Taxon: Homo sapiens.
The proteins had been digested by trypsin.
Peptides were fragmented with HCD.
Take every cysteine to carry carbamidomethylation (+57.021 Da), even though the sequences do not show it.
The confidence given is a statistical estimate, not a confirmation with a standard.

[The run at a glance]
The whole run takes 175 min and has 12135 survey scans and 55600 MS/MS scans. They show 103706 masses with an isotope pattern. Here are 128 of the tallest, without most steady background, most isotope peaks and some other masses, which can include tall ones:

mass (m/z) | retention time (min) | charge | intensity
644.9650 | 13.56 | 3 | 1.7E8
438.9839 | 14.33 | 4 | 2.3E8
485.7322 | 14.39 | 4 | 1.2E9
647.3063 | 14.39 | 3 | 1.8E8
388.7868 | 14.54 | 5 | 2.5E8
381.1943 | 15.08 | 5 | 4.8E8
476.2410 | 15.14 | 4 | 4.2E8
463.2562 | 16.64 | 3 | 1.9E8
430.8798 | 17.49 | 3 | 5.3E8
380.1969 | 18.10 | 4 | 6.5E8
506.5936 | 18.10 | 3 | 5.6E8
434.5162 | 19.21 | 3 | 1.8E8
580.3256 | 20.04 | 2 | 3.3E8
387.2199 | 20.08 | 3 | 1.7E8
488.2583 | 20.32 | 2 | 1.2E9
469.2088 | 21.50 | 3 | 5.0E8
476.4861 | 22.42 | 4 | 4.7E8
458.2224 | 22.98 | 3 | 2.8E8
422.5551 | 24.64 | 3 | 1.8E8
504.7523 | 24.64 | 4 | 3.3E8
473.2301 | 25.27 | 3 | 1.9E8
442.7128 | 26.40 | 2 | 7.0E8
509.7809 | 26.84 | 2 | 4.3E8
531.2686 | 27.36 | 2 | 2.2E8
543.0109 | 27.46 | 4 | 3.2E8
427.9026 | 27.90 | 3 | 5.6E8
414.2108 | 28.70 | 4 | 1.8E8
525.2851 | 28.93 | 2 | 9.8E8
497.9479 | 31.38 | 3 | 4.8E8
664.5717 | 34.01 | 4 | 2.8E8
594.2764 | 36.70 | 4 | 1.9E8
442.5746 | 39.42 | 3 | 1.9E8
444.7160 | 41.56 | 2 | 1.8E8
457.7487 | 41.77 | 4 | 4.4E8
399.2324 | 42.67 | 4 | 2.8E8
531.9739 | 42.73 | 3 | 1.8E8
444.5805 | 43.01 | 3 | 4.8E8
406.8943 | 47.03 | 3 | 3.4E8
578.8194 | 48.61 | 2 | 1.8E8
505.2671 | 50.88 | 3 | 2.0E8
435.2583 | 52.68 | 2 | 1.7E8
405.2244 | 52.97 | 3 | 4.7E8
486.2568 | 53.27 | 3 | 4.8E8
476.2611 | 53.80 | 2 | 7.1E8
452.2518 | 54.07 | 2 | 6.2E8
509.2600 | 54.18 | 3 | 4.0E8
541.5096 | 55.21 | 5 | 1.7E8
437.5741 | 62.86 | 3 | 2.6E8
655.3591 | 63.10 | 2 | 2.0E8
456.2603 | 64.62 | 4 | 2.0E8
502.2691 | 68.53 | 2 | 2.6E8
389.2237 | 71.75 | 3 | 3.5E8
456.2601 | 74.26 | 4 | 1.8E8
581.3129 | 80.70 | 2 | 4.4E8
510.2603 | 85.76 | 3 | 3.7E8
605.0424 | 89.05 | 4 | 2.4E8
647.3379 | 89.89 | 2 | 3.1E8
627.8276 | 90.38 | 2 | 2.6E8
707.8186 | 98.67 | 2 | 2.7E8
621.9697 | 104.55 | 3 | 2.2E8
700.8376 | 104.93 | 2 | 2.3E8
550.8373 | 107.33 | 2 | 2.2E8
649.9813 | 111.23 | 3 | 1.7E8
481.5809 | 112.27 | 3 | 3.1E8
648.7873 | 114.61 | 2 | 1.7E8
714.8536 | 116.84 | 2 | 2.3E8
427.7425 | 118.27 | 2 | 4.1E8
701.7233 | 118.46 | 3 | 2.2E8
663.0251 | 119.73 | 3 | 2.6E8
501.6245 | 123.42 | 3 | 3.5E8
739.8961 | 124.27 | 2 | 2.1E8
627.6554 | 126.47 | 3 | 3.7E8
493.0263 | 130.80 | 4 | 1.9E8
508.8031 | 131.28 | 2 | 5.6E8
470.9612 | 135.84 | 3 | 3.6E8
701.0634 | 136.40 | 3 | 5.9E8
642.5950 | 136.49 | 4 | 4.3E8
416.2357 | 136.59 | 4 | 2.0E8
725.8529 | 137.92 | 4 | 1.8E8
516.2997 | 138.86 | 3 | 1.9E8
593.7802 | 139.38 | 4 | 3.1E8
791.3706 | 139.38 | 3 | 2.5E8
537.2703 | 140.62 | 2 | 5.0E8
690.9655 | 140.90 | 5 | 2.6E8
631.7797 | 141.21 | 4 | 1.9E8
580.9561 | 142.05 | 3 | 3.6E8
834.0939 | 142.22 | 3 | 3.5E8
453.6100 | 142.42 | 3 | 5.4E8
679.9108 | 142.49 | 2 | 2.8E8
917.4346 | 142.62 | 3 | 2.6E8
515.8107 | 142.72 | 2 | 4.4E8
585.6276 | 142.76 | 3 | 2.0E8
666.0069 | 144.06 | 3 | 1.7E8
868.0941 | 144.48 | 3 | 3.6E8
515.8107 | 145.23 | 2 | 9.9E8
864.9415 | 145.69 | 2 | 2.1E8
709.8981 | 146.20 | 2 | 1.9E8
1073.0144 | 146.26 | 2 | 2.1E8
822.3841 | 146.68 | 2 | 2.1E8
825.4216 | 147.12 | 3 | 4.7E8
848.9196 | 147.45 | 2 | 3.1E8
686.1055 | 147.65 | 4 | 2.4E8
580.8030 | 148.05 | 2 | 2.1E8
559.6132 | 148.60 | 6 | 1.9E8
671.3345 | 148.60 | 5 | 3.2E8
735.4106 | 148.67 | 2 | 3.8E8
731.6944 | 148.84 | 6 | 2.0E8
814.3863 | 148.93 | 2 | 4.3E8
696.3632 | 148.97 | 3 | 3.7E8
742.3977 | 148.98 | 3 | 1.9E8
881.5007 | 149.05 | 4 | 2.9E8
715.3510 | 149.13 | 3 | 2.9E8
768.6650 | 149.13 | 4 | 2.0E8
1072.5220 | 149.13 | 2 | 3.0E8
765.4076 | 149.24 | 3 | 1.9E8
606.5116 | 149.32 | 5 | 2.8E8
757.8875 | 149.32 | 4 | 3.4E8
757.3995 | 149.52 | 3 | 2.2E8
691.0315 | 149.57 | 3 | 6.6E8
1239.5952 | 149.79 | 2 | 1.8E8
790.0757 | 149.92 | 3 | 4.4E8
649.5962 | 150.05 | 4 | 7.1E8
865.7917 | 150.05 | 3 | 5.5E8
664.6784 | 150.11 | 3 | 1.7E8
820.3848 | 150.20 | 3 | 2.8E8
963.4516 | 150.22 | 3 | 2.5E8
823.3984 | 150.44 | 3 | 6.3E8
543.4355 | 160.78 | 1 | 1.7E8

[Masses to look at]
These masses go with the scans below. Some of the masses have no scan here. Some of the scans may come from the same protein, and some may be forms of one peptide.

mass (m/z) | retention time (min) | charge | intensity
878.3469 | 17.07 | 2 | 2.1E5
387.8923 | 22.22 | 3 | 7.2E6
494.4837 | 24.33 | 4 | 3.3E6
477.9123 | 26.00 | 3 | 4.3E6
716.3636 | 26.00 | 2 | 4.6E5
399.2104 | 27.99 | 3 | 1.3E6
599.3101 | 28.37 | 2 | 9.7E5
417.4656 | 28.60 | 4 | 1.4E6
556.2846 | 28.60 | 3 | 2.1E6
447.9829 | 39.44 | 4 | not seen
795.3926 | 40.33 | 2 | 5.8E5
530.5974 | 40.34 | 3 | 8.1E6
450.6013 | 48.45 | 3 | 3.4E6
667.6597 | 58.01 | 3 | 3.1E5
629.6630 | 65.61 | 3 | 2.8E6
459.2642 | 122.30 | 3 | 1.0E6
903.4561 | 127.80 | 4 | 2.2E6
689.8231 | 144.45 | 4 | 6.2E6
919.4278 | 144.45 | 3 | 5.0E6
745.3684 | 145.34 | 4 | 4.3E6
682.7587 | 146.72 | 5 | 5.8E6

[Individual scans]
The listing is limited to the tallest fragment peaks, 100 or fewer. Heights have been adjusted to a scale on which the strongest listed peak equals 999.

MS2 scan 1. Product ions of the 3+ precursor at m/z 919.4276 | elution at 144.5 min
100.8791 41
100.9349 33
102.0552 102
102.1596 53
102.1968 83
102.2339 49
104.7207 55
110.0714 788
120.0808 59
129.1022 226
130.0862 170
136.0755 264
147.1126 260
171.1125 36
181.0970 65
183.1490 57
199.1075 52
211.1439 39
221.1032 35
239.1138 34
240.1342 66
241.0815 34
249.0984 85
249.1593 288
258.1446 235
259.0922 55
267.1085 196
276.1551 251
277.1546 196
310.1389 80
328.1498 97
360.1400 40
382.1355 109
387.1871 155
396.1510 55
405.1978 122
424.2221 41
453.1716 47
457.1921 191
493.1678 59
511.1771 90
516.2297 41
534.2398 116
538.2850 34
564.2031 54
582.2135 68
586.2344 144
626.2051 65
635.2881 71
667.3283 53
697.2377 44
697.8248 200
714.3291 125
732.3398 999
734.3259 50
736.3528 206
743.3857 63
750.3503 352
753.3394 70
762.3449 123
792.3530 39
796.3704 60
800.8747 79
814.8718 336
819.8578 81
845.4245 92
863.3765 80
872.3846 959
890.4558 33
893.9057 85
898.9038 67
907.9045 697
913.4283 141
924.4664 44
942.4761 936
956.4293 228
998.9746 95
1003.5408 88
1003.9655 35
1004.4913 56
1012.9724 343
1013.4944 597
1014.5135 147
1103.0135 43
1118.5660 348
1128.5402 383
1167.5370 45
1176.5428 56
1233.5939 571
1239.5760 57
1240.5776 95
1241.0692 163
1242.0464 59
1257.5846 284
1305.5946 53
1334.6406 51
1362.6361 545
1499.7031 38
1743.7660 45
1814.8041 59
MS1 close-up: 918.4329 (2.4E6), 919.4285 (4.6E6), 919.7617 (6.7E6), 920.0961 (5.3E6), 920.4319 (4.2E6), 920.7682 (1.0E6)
Possible identities: {"YLFYRFLDDEHEDAPLPTEEEK": "99%"}
From: Rap guanine nucleotide exchange factor 4 (RAPGEF4, Q8WZA2)
Peak labels: 147.1126 [y1 +K], 276.1551 [y2 +E], 405.1978 [y3 +E], 534.2398 [y4 +E], 635.2881 [y5 +T], 732.3398 [y6 +P], 845.4245 [y7 +L], 942.4761 [y8 +P], 1128.5402 [y10 +DA], 1257.5846 [y11 +E], 697.8248 [y12^2 +H], 762.3449 [y13^2 +E], 819.8578 [y14^2 +D], 277.1546 [b2 +YL], 424.2221 [b3 +F], 743.3857 [b5 +YR], 890.4558 [b6 +F], 1003.5408 [b7 +L], 1118.5660 [b8 +D], 1233.5939 [b9 +D], 1362.6361 [b10 +E], 1499.7031 [b11 +H], 750.3503 [b11^2], 814.8718 [b12^2 +E], 1743.7660 [b13 +D], 872.3846 [b13^2], 1814.8041 [b14 +A], 907.9045 [b14^2], 956.4293 [b15^2 +P], 1012.9724 [b16^2 +L], 1176.5428 [b19^2 +PTE], 1241.0692 [b20^2 +E], 1305.5946 [b21^2 +E], 129.1022 [y1-18], 130.0862 [y1-17], 258.1446 [y2-18], 387.1871 [y3-18], 516.2297 [y4-18], 714.3291 [y6-18], 924.4664 [y8-18], 1239.5760 [y11-18], 753.3394 [y13-18^2], 863.3765 [b13-18^2], 898.9038 [b14-18^2], 1003.9655 [b16-18^2], 1103.0135 [b18-18^2], 1167.5370 [b19-18^2], 249.1593 [a2], 1334.6406 [a10], 913.4283 [p-18^3], 171.1125 [PT-28 internal], 181.0970 [PT-18 internal], 183.1490 [PL-28 internal], 199.1075 [PT internal], 211.1439 [PL internal], 239.1138 [EH-28 internal], 241.0815 [EE-18 internal], 249.0984 [EH-18 internal], 259.0922 [EE internal], 267.1085 [EH internal], 310.1389 [PTE-18 internal], 328.1498 [PTE internal], 360.1400 [TEE internal], 382.1355 [DEH internal], 396.1510 [EHE internal], 453.1716 [HEDA internal], 457.1921 [PTEE internal], 511.1771 [DEHE internal], 538.2850 [PLPTE internal], 586.2344 [PTEEE internal], 667.3283 [PLPTEE internal], 102.0552 [Imm-E], 110.0714 [Imm-H], 120.0808 [Imm-F], 136.0755 [Imm-Y]

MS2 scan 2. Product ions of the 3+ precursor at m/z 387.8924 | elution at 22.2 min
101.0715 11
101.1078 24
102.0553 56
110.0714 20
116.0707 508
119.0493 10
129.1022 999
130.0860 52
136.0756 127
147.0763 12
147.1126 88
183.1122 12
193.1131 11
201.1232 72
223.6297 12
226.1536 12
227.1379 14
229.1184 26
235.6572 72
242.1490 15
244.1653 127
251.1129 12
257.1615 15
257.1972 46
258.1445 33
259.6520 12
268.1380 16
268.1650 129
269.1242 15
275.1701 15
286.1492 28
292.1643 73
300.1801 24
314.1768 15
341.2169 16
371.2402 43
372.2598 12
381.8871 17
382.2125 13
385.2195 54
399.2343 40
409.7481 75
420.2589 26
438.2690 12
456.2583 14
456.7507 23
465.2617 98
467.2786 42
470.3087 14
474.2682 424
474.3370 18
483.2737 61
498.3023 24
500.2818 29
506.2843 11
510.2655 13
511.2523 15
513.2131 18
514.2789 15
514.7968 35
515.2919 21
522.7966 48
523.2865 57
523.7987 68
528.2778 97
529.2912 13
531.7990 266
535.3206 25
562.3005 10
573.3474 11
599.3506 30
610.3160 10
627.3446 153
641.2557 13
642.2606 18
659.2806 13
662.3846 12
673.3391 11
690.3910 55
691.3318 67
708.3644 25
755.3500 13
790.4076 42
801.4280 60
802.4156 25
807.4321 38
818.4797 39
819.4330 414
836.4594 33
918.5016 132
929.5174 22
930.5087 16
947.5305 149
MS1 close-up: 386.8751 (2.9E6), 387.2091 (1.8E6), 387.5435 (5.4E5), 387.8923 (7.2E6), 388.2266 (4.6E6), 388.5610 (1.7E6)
Possible identities: {"VERIEYKKP": "99%"}
From: Vacuolar protein sorting-associated protein 29 (VPS29, Q9UBQ0)
Peak labels: 116.0707 [y1 +P], 244.1653 [y2 +K], 372.2598 [y3 +K], 535.3206 [y4 +Y], 268.1650 [y4^2], 467.2786 [y7^2 +RIE], 531.7990 [y8^2 +E], 229.1184 [b2 +VE], 385.2195 [b3 +R], 193.1131 [b3^2], 498.3023 [b4 +I], 627.3446 [b5 +E], 314.1768 [b5^2], 790.4076 [b6 +Y], 918.5016 [b7 +K], 523.7987 [b8^2 +K], 226.1536 [y2-18], 227.1379 [y2-17], 259.6520 [y4-17^2], 522.7966 [y8-18^2], 523.2865 [y8-17^2], 610.3160 [b5-17], 514.7968 [b8-18^2], 515.2919 [b8-17^2], 201.1232 [a2], 470.3087 [a4], 599.3506 [a5], 381.8871 [p-18^3], 382.2125 [p-17^3], 399.2343 [ERI internal], 420.2589 [YKK internal], 528.2778 [ERIE internal], 562.3005 [RIEY internal], 101.1078 [Imm-K], 102.0553 [Imm-E], 136.0756 [Imm-Y]

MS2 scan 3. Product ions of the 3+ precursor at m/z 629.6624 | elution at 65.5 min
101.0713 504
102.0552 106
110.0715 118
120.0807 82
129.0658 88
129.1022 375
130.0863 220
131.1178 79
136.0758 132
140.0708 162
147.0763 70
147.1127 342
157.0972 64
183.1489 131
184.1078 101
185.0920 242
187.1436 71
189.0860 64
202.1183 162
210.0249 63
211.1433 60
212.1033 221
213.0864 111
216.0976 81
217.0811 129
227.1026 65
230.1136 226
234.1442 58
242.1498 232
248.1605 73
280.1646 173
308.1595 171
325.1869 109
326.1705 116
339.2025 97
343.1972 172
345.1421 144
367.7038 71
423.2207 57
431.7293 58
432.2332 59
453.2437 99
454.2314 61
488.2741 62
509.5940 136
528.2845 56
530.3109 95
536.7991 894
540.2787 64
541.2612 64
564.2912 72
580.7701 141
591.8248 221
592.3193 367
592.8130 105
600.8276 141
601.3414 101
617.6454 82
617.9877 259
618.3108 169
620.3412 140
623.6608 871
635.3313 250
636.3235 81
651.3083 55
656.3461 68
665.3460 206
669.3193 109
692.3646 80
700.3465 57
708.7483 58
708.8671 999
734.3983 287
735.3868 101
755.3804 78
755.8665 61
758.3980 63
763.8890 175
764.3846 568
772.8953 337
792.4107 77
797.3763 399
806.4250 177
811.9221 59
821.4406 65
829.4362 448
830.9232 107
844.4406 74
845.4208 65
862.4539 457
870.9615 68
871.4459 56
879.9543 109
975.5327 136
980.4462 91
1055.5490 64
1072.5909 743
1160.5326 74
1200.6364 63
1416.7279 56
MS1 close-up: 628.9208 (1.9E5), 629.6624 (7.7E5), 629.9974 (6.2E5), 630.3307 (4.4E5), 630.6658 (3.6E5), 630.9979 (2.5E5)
Possible identities: {"QTLQSEQPLQVARCTK": "99%"}
From: 26S proteasome regulatory subunit 7 (PSMC2, P35998)
Peak labels: 147.1127 [y1 +K], 248.1605 [y2 +T], 564.2912 [y4 +RC], 635.3313 [y5 +A], 734.3983 [y6 +V], 367.7038 [y6^2], 862.4539 [y7 +Q], 431.7293 [y7^2], 975.5327 [y8 +L], 488.2741 [y8^2], 1072.5909 [y9 +P], 536.7991 [y9^2], 1200.6364 [y10 +Q], 600.8276 [y10^2], 665.3460 [y11^2 +E], 1416.7279 [y12 +S], 708.8671 [y12^2], 772.8953 [y13^2 +Q], 829.4362 [y14^2 +L], 879.9543 [y15^2 +T], 230.1136 [b2 +QT], 343.1972 [b3 +L], 129.1022 [y1-18], 130.0863 [y1-17], 844.4406 [y7-18], 845.4208 [y7-17], 423.2207 [y7-17^2], 528.2845 [y9-17^2], 591.8248 [y10-18^2], 592.3193 [y10-17^2], 656.3461 [y11-18^2], 700.3465 [y12-17^2], 763.8890 [y13-18^2], 764.3846 [y13-17^2], 870.9615 [y15-18^2], 871.4459 [y15-17^2], 212.1033 [b2-18], 213.0864 [b2-17], 325.1869 [b3-18], 326.1705 [b3-17], 453.2437 [b4-18], 454.2314 [b4-17], 540.2787 [b5-18], 541.2612 [b5-17], 669.3193 [b6-18], 797.3763 [b7-18], 101.0713 [a1], 202.1183 [a2], 623.6608 [p-18^3], 183.1489 [PL-28 internal], 189.0860 [SE-28 internal], 211.1433 [PL internal], 216.0976 [QS internal], 217.0811 [SE internal], 242.1498 [LQ internal], 339.2025 [QPL internal], 345.1421 [QSE internal], 102.0552 [Imm-E], 432.2332 [y7^2 isotope]

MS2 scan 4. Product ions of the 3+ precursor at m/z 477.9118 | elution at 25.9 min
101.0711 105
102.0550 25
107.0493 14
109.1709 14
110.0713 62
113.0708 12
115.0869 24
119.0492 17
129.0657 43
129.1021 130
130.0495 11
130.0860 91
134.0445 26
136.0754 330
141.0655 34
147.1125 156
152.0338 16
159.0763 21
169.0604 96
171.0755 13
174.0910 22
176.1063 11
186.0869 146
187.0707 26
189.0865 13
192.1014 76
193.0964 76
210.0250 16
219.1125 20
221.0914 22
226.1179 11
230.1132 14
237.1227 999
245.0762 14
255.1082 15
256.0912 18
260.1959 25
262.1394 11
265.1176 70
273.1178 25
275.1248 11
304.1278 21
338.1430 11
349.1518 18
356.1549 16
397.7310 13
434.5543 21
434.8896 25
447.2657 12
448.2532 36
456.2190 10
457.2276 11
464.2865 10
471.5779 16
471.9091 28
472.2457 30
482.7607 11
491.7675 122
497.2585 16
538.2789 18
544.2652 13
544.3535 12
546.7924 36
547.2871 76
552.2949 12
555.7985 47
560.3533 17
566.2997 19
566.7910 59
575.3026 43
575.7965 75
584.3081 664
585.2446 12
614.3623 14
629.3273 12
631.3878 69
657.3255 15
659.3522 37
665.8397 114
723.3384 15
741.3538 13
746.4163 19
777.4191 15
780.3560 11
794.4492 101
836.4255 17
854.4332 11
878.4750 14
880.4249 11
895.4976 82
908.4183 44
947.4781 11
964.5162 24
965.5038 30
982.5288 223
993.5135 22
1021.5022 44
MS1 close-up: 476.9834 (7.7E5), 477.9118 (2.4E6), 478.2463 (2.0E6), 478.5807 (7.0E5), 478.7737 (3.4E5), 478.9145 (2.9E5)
Possible identities: {"TYGQSTYSRQIK": "99%"}
From: 26S proteasome regulatory subunit 7 (PSMC2, P35998)
Peak labels: 147.1125 [y1 +K], 260.1959 [y2 +I], 544.3535 [y4 +RQ], 631.3878 [y5 +S], 794.4492 [y6 +Y], 397.7310 [y6^2], 895.4976 [y7 +T], 448.2532 [y7^2], 982.5288 [y8 +S], 491.7675 [y8^2], 555.7985 [y9^2 +Q], 584.3081 [y10^2 +G], 665.8397 [y11^2 +Y], 265.1176 [b2 +TY], 129.1021 [y1-18], 130.0860 [y1-17], 614.3623 [y5-17], 777.4191 [y6-17], 878.4750 [y7-17], 964.5162 [y8-18], 965.5038 [y8-17], 482.7607 [y8-18^2], 546.7924 [y9-18^2], 547.2871 [y9-17^2], 575.3026 [y10-18^2], 575.7965 [y10-17^2], 657.3255 [y11-17^2], 304.1278 [b3-18], 237.1227 [a2], 471.9091 [p-18^3], 171.0755 [ST-18 internal], 186.0869 [GQ internal], 189.0865 [ST internal], 193.0964 [YG-28 internal], 221.0914 [YG internal], 255.1082 [GQS-18 internal], 273.1178 [GQS internal], 349.1518 [YGQ internal], 101.0711 [Imm-Q], 136.0754 [Imm-Y], 472.2457 [p-18^3 isotope]

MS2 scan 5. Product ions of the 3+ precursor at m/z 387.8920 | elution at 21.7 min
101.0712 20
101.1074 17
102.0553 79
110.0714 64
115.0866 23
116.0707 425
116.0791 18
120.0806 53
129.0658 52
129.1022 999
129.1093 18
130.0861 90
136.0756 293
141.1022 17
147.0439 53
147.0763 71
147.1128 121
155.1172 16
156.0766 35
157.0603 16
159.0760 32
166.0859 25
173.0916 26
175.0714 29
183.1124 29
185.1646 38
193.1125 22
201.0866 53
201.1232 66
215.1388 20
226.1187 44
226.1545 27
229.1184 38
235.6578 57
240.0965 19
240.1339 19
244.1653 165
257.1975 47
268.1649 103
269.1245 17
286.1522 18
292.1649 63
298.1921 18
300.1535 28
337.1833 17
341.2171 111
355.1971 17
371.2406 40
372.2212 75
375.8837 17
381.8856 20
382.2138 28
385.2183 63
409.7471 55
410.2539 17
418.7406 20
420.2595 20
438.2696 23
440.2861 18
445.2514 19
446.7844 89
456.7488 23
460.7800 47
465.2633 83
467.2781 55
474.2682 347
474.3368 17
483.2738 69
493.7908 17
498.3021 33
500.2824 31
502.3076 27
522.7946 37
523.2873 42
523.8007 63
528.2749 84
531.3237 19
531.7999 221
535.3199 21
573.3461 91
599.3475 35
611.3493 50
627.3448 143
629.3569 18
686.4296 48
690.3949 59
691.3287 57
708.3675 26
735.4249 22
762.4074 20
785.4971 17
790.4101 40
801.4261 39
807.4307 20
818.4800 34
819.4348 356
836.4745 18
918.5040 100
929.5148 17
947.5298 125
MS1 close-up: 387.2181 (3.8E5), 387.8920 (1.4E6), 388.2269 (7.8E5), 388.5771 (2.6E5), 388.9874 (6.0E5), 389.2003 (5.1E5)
Same precursor as scan 2. Shared peaks include scan 2's b7, b8^2, y1, y2, y4, y4^2, y7^2 and y8^2.
Possible identities: {"VERIEYKKP": "99%"}
From: Vacuolar protein sorting-associated protein 29 (VPS29, Q9UBQ0)
Peak labels: 116.0707 [y1 +P], 244.1653 [y2 +K], 535.3199 [y4 +YK], 268.1649 [y4^2], 467.2781 [y7^2 +RIE], 531.7999 [y8^2 +E], 229.1184 [b2 +VE], 385.2183 [b3 +R], 193.1125 [b3^2], 498.3021 [b4 +I], 627.3448 [b5 +E], 790.4101 [b6 +Y], 918.5040 [b7 +K], 523.8007 [b8^2 +K], 226.1545 [y2-18], 522.7946 [y8-18^2], 523.2873 [y8-17^2], 201.1232 [a2], 599.3475 [a5], 762.4074 [a6], 381.8856 [p-18^3], 382.2138 [p-17^3], 420.2595 [YKK internal], 528.2749 [ERIE internal], 101.1074 [Imm-K], 102.0553 [Imm-E], 136.0756 [Imm-Y]

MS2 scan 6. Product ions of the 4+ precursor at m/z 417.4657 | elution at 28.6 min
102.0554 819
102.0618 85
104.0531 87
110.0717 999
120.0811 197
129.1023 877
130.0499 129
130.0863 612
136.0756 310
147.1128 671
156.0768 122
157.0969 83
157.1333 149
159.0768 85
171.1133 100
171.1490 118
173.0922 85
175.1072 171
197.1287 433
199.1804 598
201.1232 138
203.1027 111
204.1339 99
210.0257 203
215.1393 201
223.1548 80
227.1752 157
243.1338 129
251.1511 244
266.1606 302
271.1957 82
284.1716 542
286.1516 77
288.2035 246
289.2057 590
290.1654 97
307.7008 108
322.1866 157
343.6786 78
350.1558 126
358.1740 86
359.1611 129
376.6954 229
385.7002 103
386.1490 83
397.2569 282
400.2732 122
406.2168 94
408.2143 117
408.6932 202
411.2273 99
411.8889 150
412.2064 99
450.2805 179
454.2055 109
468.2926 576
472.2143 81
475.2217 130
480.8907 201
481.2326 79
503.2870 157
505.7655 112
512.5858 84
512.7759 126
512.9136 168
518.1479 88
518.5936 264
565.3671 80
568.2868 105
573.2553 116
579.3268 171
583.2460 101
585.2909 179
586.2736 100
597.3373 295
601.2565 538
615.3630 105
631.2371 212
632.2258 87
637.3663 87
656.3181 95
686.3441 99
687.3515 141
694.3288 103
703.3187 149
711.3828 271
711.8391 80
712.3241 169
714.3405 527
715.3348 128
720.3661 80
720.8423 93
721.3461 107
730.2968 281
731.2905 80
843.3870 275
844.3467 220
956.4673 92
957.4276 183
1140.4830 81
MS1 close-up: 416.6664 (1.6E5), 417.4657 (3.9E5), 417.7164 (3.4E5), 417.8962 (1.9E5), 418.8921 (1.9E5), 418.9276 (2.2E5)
Possible identities: {"ILEREGEENEALHK": "99%"}
From: Ubiquitin carboxyl-terminal hydrolase 48 (USP48, Q86UV5)
Peak labels: 147.1128 [y1 +K], 284.1716 [y2 +H], 397.2569 [y3 +L], 468.2926 [y4 +A], 597.3373 [y5 +E], 711.3828 [y6 +N], 656.3181 [y11^2], 720.8423 [y12^2 +E], 480.8907 [y12^3], 518.5936 [y13^3 +L], 227.1752 [b2 +IL], 956.4673 [b8], 129.1023 [y1-18], 130.0863 [y1-17], 266.1606 [y2-18], 450.2805 [y4-18], 579.3268 [y5-18], 290.1654 [y5-18^2], 412.2064 [y7-17^2], 711.8391 [y12-18^2], 712.3241 [y12-17^2], 199.1804 [a2], 322.1866 [ALH internal], 472.2143 [EREG internal], 102.0554 [Imm-E], 110.0717 [Imm-H], 721.3461 [y12^2 isotope]

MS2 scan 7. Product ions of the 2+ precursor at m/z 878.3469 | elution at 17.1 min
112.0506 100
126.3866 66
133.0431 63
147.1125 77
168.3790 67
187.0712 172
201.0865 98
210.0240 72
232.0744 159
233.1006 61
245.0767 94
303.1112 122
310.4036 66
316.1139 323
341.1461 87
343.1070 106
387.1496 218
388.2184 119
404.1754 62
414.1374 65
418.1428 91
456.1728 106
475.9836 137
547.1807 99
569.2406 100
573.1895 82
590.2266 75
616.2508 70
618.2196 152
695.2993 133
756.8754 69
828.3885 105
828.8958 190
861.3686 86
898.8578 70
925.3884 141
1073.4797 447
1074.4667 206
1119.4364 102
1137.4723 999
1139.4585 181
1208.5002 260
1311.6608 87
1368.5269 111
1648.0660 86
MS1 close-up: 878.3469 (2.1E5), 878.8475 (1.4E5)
Possible identities: {"ADEACAPDTESNM[+15.9949]AEK via the M+1 peak": "99%"}
From: Diacylglycerol kinase gamma (DGKG, P49619)
Peak labels: 147.1125 [y1 +K], 695.2993 [y6], 925.3884 [y8 +TE], 1137.4723 [y10 +PD], 569.2406 [y10^2], 1208.5002 [y11 +A], 1368.5269 [y12 +C], 187.0712 [b2 +AD], 316.1139 [b3 +E], 387.1496 [b4 +A], 547.1807 [b5 +C], 618.2196 [b6 +A], 1073.4797 [y10-64], 590.2266 [a6], 201.0865 [EA internal], 232.0744 [AC internal], 245.0767 [DE internal], 303.1112 [ACA internal], 133.0431 [Imm-C(cam)]

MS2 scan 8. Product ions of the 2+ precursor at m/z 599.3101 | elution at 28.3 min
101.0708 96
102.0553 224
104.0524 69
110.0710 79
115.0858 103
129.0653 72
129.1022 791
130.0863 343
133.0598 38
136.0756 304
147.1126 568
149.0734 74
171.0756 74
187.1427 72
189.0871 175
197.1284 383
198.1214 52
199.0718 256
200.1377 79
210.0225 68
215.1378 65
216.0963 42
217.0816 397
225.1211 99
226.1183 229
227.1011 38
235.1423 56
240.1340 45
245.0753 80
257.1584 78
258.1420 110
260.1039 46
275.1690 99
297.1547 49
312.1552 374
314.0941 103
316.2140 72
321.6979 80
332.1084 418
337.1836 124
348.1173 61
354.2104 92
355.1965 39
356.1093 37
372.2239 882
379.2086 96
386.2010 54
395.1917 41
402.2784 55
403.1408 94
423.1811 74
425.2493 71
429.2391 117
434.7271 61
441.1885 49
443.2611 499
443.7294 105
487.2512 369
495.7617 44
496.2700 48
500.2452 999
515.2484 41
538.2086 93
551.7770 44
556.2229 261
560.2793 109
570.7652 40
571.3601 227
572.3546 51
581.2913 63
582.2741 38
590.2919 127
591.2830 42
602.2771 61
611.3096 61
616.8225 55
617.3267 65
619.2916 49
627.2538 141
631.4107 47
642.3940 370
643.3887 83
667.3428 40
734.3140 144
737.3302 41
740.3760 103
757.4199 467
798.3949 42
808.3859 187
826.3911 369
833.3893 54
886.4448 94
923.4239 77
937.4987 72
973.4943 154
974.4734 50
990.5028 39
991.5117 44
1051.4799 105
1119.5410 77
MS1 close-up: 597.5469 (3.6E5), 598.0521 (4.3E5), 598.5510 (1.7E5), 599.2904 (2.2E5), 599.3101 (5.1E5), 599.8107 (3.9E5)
Possible identities: {"[-17.0265]-QISEDAKAPQK": "99%"}
From: Rap guanine nucleotide exchange factor 4 (RAPGEF4, Q8WZA2)
Peak labels: 147.1126 [y1 +K], 275.1690 [y2 +Q], 372.2239 [y3 +P], 443.2611 [y4 +A], 571.3601 [y5 +K], 642.3940 [y6 +A], 321.6979 [y6^2], 757.4199 [y7 +D], 379.2086 [y7^2], 443.7294 [y8^2 +E], 973.4943 [y9 +S], 487.2512 [y9^2], 225.1211 [b2 +[-17.0265]-QI], 312.1552 [b3 +S], 556.2229 [b5 +ED], 627.2538 [b6 +A], 826.3911 [b8 +KA], 129.1022 [y1-18], 130.0863 [y1-17], 257.1584 [y2-18], 258.1420 [y2-17], 354.2104 [y3-18], 355.1965 [y3-17], 425.2493 [y4-18], 434.7271 [y8-18^2], 423.1811 [b4-18], 538.2086 [b5-18], 808.3859 [b8-18], 197.1284 [a2], 798.3949 [a8], 189.0871 [SE-28 internal], 198.1214 [PQ-28 internal], 199.0718 [SE-18 internal], 200.1377 [AK internal], 217.0816 [SE internal], 226.1183 [PQ internal], 245.0753 [ED internal], 297.1547 [APQ internal], 332.1084 [SED internal], 386.2010 [DAKA internal], 101.0708 [Imm-Q], 102.0553 [Imm-E]

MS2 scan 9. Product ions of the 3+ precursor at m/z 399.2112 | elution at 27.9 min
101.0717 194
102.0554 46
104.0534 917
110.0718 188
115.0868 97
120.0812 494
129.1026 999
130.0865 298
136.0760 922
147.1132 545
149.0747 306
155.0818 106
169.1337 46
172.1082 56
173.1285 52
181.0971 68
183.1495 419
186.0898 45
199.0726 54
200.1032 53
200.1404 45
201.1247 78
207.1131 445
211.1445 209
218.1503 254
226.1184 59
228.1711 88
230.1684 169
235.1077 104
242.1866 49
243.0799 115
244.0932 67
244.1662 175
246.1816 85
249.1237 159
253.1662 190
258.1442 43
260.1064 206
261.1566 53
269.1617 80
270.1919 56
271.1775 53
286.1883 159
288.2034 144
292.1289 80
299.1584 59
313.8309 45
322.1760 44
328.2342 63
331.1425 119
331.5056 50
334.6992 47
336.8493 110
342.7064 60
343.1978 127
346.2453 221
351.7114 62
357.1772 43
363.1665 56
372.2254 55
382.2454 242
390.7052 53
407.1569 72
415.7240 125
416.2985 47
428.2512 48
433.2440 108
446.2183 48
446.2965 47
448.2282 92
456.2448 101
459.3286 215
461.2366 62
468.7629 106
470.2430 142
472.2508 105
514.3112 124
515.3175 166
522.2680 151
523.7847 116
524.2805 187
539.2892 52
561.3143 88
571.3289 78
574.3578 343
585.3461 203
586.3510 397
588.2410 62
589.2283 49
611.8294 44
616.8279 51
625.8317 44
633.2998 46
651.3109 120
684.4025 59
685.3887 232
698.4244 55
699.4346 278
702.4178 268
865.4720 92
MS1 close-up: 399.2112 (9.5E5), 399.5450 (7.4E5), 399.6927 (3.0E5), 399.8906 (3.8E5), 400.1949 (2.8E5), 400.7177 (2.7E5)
Possible identities: {"MQAYQDIKAK": "99%"}
From: Isoform 4 of Neuronal membrane glycoprotein M6-b (GPM6B, Q13491-4)
Peak labels: 147.1132 [y1 +K], 218.1503 [y2 +A], 346.2453 [y3 +K], 459.3286 [y4 +I], 230.1684 [y4^2], 574.3578 [y5 +D], 702.4178 [y6 +Q], 351.7114 [y6^2], 865.4720 [y7 +Y], 433.2440 [y7^2], 468.7629 [y8^2 +A], 260.1064 [b2 +MQ], 331.1425 [b3 +A], 129.1026 [y1-18], 130.0865 [y1-17], 200.1404 [y2-18], 201.1247 [y2-17], 328.2342 [y3-18], 684.4025 [y6-18], 685.3887 [y6-17], 342.7064 [y6-18^2], 343.1978 [y6-17^2], 523.7847 [y9-18^2], 524.2805 [y9-17^2], 243.0799 [b2-17], 357.1772 [QDI internal], 363.1665 [QAY internal], 407.1569 [YQD internal], 428.2512 [DIKA internal], 101.0717 [Imm-Q], 104.0534 [Imm-M], 136.0760 [Imm-Y]

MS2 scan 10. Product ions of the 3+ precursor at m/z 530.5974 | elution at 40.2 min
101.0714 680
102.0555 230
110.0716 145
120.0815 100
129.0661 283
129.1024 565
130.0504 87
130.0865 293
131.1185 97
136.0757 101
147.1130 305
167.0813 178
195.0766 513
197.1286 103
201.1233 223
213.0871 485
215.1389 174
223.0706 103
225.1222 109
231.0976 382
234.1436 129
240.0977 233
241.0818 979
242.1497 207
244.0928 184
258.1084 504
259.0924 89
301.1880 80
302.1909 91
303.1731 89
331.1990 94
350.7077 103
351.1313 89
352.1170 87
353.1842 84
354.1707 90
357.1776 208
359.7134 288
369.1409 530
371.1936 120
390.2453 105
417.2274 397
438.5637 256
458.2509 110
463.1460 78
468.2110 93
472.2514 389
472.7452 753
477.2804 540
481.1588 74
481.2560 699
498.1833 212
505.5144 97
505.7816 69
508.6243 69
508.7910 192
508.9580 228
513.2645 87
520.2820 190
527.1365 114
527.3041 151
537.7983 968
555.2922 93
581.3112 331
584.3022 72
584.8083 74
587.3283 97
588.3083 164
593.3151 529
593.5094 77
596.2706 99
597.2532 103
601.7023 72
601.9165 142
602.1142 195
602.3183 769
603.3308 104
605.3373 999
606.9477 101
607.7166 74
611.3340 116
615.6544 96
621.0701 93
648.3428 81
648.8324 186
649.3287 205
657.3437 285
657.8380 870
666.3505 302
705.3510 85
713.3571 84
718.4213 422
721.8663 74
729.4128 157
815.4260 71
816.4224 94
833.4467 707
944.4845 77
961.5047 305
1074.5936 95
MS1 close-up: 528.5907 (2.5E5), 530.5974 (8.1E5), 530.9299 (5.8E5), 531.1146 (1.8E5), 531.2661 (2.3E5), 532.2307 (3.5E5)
Possible identities: {"EEQELQDIQSRSK": "99%"}
From: Isoform 4 of Neuronal membrane glycoprotein M6-b (GPM6B, Q13491-4)
Peak labels: 147.1130 [y1 +K], 234.1436 [y2 +S], 390.2453 [y3 +R], 477.2804 [y4 +S], 605.3373 [y5 +Q], 303.1731 [y5^2], 718.4213 [y6 +I], 359.7134 [y6^2], 833.4467 [y7 +D], 417.2274 [y7^2], 961.5047 [y8 +Q], 481.2560 [y8^2], 1074.5936 [y9 +L], 537.7983 [y9^2], 602.3183 [y10^2 +E], 666.3505 [y11^2 +Q], 259.0924 [b2 +EE], 129.1024 [y1-18], 130.0865 [y1-17], 587.3283 [y5-18], 588.3083 [y5-17], 350.7077 [y6-18^2], 816.4224 [y7-17], 944.4845 [y8-17], 472.2514 [y8-18^2], 472.7452 [y8-17^2], 593.3151 [y10-18^2], 657.3437 [y11-18^2], 657.8380 [y11-17^2], 721.8663 [y12-18^2], 241.0818 [b2-18], 369.1409 [b3-18], 498.1833 [b4-18], 102.0555 [a1], 231.0976 [a2], 240.0977 [EQ-18 internal], 242.1497 [LQ internal], 244.0928 [QD internal], 258.1084 [EQ internal], 353.1842 [QEL-18 internal], 357.1776 [LQD internal], 371.1936 [QEL internal], 101.0714 [Imm-Q]

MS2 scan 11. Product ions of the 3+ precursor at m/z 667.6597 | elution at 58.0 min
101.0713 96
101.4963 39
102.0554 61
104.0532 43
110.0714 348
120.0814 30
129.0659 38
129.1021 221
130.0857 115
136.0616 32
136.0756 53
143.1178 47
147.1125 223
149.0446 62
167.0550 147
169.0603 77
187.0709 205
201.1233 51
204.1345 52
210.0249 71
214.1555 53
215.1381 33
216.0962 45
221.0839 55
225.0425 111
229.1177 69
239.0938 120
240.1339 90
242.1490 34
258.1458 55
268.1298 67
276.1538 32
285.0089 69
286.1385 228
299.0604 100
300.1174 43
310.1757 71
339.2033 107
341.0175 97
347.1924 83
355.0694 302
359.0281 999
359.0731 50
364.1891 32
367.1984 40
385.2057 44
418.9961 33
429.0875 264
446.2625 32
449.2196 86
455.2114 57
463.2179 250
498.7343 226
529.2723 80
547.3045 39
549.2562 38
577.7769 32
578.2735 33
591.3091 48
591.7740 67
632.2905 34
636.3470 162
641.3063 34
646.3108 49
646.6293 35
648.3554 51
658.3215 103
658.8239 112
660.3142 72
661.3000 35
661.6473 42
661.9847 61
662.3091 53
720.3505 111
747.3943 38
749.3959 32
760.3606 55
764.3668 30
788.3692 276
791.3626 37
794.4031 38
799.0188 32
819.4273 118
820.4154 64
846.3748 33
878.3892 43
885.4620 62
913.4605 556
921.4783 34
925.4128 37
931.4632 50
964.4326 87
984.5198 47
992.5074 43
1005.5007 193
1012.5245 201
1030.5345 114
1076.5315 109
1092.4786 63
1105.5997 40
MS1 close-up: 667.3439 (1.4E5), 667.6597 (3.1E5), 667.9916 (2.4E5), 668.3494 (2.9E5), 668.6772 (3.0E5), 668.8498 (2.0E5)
Possible identities: {"RSGEVMQHAWVEGNSSVK": "99%"}
From: Diacylglycerol kinase gamma (DGKG, P49619)
Peak labels: 147.1125 [y1 +K], 591.3091 [y6], 720.3505 [y7 +E], 819.4273 [y8 +V], 1005.5007 [y9 +W], 1076.5315 [y10 +A], 529.2723 [b5], 660.3142 [b6 +M], 788.3692 [b7 +Q], 925.4128 [b8 +H], 463.2179 [b8^2], 498.7343 [b9^2 +A], 591.7740 [b10^2 +W], 641.3063 [b11^2 +V], 791.3626 [b14^2 +EGN], 878.3892 [b16^2 +SS], 129.1021 [y1-18], 130.0857 [y1-17], 661.6473 [p-18^3], 661.9847 [p-17^3], 268.1298 [GEV-18 internal], 286.1385 [GEV internal], 101.0713 [Imm-Q], 102.0554 [Imm-E], 104.0532 [Imm-M], 110.0714 [Imm-H]

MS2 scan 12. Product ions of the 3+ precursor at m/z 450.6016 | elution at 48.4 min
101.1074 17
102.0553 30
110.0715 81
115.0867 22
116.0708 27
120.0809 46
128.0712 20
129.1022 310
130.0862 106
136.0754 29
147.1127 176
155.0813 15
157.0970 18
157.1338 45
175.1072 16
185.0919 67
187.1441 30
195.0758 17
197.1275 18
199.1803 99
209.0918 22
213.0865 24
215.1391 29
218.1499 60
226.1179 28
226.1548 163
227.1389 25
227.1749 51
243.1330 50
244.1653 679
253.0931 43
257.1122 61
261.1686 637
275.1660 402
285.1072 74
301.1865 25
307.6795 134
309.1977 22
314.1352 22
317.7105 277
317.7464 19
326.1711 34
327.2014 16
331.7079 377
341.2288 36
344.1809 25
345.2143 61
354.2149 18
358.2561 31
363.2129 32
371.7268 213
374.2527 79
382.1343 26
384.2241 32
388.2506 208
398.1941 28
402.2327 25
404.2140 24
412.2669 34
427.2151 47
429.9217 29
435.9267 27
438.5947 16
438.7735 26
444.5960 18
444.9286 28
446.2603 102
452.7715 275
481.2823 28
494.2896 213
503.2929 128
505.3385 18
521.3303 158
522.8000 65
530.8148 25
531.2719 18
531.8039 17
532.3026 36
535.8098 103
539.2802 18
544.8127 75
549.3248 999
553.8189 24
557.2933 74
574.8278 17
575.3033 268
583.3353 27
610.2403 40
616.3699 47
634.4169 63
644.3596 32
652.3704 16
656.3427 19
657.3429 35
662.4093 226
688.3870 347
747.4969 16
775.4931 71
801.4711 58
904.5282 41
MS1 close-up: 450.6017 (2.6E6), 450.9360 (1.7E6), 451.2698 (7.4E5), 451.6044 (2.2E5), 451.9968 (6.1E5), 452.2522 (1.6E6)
Possible identities: {"ALRAHLLETTPK": "99%"}
From: Isoform 2 of Serine/threonine-protein kinase TAO2 (TAOK2, Q9UL54-2)
Peak labels: 147.1127 [y1 +K], 244.1653 [y2 +P], 345.2143 [y3 +T], 446.2603 [y4 +T], 575.3033 [y5 +E], 688.3870 [y6 +L], 801.4711 [y7 +L], 583.3353 [y10^2 +RAH], 341.2288 [b3 +ALR], 412.2669 [b4 +A], 549.3248 [b5 +H], 275.1660 [b5^2], 662.4093 [b6 +L], 331.7079 [b6^2], 775.4931 [b7 +L], 388.2506 [b7^2], 904.5282 [b8 +E], 452.7715 [b8^2], 503.2929 [b9^2 +T], 553.8189 [b10^2 +T], 129.1022 [y1-18], 130.0862 [y1-17], 226.1548 [y2-18], 227.1389 [y2-17], 327.2014 [y3-18], 557.2933 [y5-18], 574.8278 [y10-17^2], 532.3026 [b5-17], 494.2896 [b9-18^2], 544.8127 [b10-18^2], 157.1338 [a2], 521.3303 [a5], 634.4169 [a6], 747.4969 [a7], 444.5960 [p-18^3], 444.9286 [p-17^3], 199.1803 [LL-28 internal], 215.1391 [LE-28 internal], 227.1749 [LL internal], 243.1330 [LE internal], 326.1711 [LET-18 internal], 344.1809 [LET internal], 101.1074 [Imm-K], 102.0553 [Imm-E], 110.0715 [Imm-H]

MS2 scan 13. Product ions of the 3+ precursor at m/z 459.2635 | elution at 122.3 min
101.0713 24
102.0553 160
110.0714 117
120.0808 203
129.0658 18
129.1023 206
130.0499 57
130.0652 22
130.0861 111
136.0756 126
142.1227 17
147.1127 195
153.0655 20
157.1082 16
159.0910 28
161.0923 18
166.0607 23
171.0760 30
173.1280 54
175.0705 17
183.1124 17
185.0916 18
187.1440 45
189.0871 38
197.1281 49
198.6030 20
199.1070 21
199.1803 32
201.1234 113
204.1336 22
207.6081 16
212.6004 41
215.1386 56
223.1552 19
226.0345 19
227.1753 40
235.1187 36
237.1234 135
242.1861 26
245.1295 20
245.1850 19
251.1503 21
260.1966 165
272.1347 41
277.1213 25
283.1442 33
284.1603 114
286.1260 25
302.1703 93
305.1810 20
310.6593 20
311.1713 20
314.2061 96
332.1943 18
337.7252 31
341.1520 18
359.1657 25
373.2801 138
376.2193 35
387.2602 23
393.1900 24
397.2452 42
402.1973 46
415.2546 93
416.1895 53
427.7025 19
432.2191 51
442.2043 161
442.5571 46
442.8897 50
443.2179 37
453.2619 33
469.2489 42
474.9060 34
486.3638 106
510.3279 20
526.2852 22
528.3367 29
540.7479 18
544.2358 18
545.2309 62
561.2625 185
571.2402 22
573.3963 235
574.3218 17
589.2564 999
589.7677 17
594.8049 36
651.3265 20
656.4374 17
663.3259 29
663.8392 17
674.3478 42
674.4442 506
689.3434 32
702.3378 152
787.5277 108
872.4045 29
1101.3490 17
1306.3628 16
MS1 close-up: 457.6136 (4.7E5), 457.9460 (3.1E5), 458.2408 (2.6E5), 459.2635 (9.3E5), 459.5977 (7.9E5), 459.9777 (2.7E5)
Possible identities: {"RDSTEITSILLK": "99%"}
From: E3 ubiquitin-protein ligase HACE1 (HACE1, Q8IYU2)
Peak labels: 147.1127 [y1 +K], 260.1966 [y2 +L], 373.2801 [y3 +L], 187.1440 [y3^2], 486.3638 [y4 +I], 573.3963 [y5 +S], 674.4442 [y6 +T], 337.7252 [y6^2], 787.5277 [y7 +I], 272.1347 [b2 +RD], 359.1657 [b3 +S], 589.2564 [b5 +TE], 702.3378 [b6 +I], 402.1973 [b7^2 +T], 129.1023 [y1-18], 130.0861 [y1-17], 242.1861 [y2-18], 656.4374 [y6-18], 341.1520 [b3-18], 442.2043 [b4-18], 571.2402 [b5-18], 286.1260 [b5-18^2], 393.1900 [b7-18^2], 872.4045 [b8-18], 561.2625 [a5], 674.3478 [a6], 453.2619 [p-18^3], 161.0923 [ST-28 internal], 171.0760 [ST-18 internal], 173.1280 [SI-28 internal], 183.1124 [SI-18 internal], 189.0871 [ST internal], 197.1281 [IT-18 internal], 199.1803 [IL-28 internal], 201.1234 [SI internal], 215.1386 [IT internal], 227.1753 [IL internal], 284.1603 [ITS-18 internal], 302.1703 [ITS internal], 314.2061 [SIL internal], 415.2546 [ITSI internal], 102.0553 [Imm-E]

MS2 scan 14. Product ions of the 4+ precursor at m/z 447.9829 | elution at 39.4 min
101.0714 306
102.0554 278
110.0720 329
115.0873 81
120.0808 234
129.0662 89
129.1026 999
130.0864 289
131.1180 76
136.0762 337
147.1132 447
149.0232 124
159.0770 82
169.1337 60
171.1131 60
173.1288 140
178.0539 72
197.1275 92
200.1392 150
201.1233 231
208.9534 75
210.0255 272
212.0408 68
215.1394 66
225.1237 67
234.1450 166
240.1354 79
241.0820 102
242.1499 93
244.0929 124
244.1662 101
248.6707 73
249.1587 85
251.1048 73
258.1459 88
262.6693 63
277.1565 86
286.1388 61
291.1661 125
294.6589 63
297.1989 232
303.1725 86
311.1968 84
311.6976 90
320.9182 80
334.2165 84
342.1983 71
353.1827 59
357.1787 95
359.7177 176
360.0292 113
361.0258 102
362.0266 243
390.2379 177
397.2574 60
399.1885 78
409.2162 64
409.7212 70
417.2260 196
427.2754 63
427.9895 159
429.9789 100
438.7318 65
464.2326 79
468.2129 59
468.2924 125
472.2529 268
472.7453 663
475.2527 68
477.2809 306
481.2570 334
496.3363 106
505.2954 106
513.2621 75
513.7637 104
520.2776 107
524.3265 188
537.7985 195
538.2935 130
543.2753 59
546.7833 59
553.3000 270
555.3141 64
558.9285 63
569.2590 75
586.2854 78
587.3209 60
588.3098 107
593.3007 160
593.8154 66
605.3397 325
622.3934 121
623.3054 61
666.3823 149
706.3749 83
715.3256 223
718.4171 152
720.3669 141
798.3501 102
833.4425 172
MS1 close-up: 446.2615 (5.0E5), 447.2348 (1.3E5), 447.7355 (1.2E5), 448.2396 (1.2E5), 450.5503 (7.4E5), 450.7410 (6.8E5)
Relative to scan 10, the neutral mass is about 199.13 Da heavier. Recurring here: that scan's y5, y5^2, y6, y6^2, y7, y7^2, y8^2 and y9^2.
Possible identities: {"AKEEQELQDIQSRSK": "99%"}
From: Isoform 4 of Neuronal membrane glycoprotein M6-b (GPM6B, Q13491-4)
Peak labels: 147.1132 [y1 +K], 234.1450 [y2 +S], 477.2809 [y4 +SR], 605.3397 [y5 +Q], 303.1725 [y5^2], 718.4171 [y6 +I], 359.7177 [y6^2], 833.4425 [y7 +D], 417.2260 [y7^2], 481.2570 [y8^2 +Q], 537.7985 [y9^2 +L], 200.1392 [b2 +AK], 586.2854 [b5 +EEQ], 715.3256 [b6 +E], 129.1026 [y1-18], 130.0864 [y1-17], 587.3209 [y5-18], 588.3098 [y5-17], 294.6589 [y5-17^2], 472.2529 [y8-18^2], 472.7453 [y8-17^2], 593.8154 [y10-17^2], 569.2590 [b5-17], 357.1787 [LQD internal], 101.0714 [Imm-Q], 102.0554 [Imm-E]

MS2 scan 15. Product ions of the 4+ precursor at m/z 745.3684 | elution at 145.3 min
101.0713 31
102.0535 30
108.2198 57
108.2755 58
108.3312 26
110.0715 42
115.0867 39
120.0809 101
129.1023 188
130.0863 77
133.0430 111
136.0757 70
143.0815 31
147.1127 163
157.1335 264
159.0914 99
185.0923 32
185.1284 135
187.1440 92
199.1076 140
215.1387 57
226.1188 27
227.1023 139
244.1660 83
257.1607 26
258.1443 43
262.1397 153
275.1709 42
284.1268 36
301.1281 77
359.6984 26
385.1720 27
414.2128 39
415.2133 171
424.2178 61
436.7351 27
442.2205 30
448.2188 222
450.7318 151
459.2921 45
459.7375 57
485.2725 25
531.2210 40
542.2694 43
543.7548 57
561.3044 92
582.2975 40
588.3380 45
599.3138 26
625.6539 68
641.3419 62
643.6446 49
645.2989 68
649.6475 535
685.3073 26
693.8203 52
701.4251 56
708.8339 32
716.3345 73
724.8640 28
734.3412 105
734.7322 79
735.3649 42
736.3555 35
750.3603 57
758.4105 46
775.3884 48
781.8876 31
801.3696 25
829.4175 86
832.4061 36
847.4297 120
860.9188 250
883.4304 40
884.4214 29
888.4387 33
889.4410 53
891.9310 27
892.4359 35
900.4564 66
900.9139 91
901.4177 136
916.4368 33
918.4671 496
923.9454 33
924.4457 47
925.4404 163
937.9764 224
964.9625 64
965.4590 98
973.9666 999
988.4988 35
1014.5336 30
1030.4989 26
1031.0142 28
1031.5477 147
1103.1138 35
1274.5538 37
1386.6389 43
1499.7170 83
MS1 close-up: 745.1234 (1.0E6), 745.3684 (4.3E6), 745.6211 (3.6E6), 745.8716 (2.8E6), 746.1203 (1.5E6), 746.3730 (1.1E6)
Possible identities: {"YHIQVCTTTPCMLRNSDSILEAIQK": "90%"}
From: NADH dehydrogenase [ubiquinone] flavoprotein 2, mitochondrial (NDUFV2, P19404)
Peak labels: 147.1127 [y1 +K], 275.1709 [y2 +Q], 459.2921 [y4 +AI], 588.3380 [y5 +E], 701.4251 [y6 +L], 889.4410 [y15^2], 937.9764 [y16^2 +P], 625.6539 [y16^3], 988.4988 [y17^2 +T], 301.1281 [b2 +YH], 414.2128 [b3 +I], 542.2694 [b4 +Q], 641.3419 [b5 +V], 801.3696 [b6 +C], 129.1023 [y1-18], 130.0863 [y1-17], 257.1607 [y2-18], 258.1443 [y2-17], 543.7548 [b9-18^2], 101.0713 [Imm-Q], 102.0535 [Imm-E], 110.0715 [Imm-H], 133.0430 [Imm-C(cam)], 136.0757 [Imm-Y]
Likely also present: AIGKDNFTAIPEGTNGVEERMSVIWDK, charge 4, m/z 745.12; its peaks: 185.1284 [b2], 262.1397 [y2], 448.2188 [y3], 485.2725 [b5], 561.3044 [y4], 599.3138 [b6], 847.4297 [b8], 918.4671 [b9], 1031.5477 [b10]

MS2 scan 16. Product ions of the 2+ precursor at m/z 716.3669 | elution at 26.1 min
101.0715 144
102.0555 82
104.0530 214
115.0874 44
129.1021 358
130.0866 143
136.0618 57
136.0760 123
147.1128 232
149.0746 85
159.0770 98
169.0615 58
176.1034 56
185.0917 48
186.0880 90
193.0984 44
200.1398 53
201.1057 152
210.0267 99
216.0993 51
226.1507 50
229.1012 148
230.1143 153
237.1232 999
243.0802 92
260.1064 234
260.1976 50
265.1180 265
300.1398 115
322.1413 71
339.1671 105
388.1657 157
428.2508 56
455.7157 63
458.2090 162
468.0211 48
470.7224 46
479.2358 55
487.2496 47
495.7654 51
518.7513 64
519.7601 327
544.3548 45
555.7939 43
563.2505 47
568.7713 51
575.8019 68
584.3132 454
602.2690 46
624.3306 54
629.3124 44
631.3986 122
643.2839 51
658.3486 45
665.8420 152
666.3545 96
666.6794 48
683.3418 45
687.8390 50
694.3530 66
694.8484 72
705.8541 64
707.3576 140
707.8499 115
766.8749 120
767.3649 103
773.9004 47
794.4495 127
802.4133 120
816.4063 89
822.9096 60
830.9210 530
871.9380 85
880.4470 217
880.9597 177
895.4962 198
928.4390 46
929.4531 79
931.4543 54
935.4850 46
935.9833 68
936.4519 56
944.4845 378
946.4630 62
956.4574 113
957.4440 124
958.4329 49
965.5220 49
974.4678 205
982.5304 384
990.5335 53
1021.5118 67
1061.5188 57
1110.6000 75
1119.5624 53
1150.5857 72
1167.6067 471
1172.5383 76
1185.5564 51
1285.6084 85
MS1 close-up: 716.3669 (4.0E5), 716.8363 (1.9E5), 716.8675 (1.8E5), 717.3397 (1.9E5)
Same neutral mass as scan 4, in a different charge state and at about the same time. The peaks in common include scan 4's y4, y5, y6, y7, y8, y9^2, y10^2 and y11^2.
Possible identities: {"TYGQSTYSRQIK": "99%"}
From: 26S proteasome regulatory subunit 7 (PSMC2, P35998)
Peak labels: 147.1128 [y1 +K], 260.1976 [y2 +I], 544.3548 [y4 +RQ], 631.3986 [y5 +S], 794.4495 [y6 +Y], 895.4962 [y7 +T], 982.5304 [y8 +S], 1110.6000 [y9 +Q], 555.7939 [y9^2], 1167.6067 [y10 +G], 584.3132 [y10^2], 665.8420 [y11^2 +Y], 265.1180 [b2 +TY], 322.1413 [b3 +G], 1172.5383 [b10], 1285.6084 [b11 +I], 129.1021 [y1-18], 130.0866 [y1-17], 965.5220 [y8-17], 1150.5857 [y10-17], 575.8019 [y10-17^2], 237.1232 [a2], 707.3576 [p-18^2], 707.8499 [p-17^2], 101.0715 [Imm-Q], 136.0760 [Imm-Y]

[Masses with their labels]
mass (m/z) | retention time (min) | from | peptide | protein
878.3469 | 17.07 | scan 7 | ADEACAPDTESNM[+15.9949]AEK via the M+1 peak | DGKG
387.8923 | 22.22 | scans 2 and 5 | VERIEYKKP | VPS29
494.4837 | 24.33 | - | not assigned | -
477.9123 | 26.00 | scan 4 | TYGQSTYSRQIK | PSMC2
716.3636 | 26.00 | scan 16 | TYGQSTYSRQIK | PSMC2
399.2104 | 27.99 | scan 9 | MQAYQDIKAK | GPM6B
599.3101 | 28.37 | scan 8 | [-17.0265]-QISEDAKAPQK | RAPGEF4
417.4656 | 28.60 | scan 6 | ILEREGEENEALHK | USP48
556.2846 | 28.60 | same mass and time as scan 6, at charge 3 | ILEREGEENEALHK | USP48
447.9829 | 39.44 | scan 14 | AKEEQELQDIQSRSK | GPM6B
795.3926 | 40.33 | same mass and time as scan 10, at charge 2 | EEQELQDIQSRSK | GPM6B
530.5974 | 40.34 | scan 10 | EEQELQDIQSRSK | GPM6B
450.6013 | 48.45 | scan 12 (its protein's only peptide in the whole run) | ALRAHLLETTPK | TAOK2 (rests on one peptide)
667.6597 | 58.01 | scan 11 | RSGEVMQHAWVEGNSSVK | DGKG
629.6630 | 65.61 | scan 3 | QTLQSEQPLQVARCTK | PSMC2
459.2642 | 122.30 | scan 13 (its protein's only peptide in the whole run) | RDSTEITSILLK | HACE1 (rests on one peptide)
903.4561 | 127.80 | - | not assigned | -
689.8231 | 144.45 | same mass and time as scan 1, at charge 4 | YLFYRFLDDEHEDAPLPTEEEK | RAPGEF4
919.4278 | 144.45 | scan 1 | YLFYRFLDDEHEDAPLPTEEEK | RAPGEF4
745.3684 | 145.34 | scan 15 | YHIQVCTTTPCMLRNSDSILEAIQK | NDUFV2
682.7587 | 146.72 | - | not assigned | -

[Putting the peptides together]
- Scans 1 and 8: 2 peptides of Rap guanine nucleotide exchange factor 4 (RAPGEF4, Q8WZA2). These scans cover residues 284-305 and 632-642 of its 1011 residues.
- Scans 3, 4 and 16: 2 peptides of 26S proteasome regulatory subunit 7 (PSMC2, P35998). These scans cover residues 35-46 and 85-100 of its 433 residues.
- Scans 7 and 11: 2 peptides of Diacylglycerol kinase gamma (DGKG, P49619). These scans cover residues 116-131 and 330-347 of its 791 residues.
- Scans 9, 10 and 14: 3 peptides of Isoform 4 of Neuronal membrane glycoprotein M6-b (GPM6B, Q13491-4). These scans cover residues 299-321 of its 328 residues.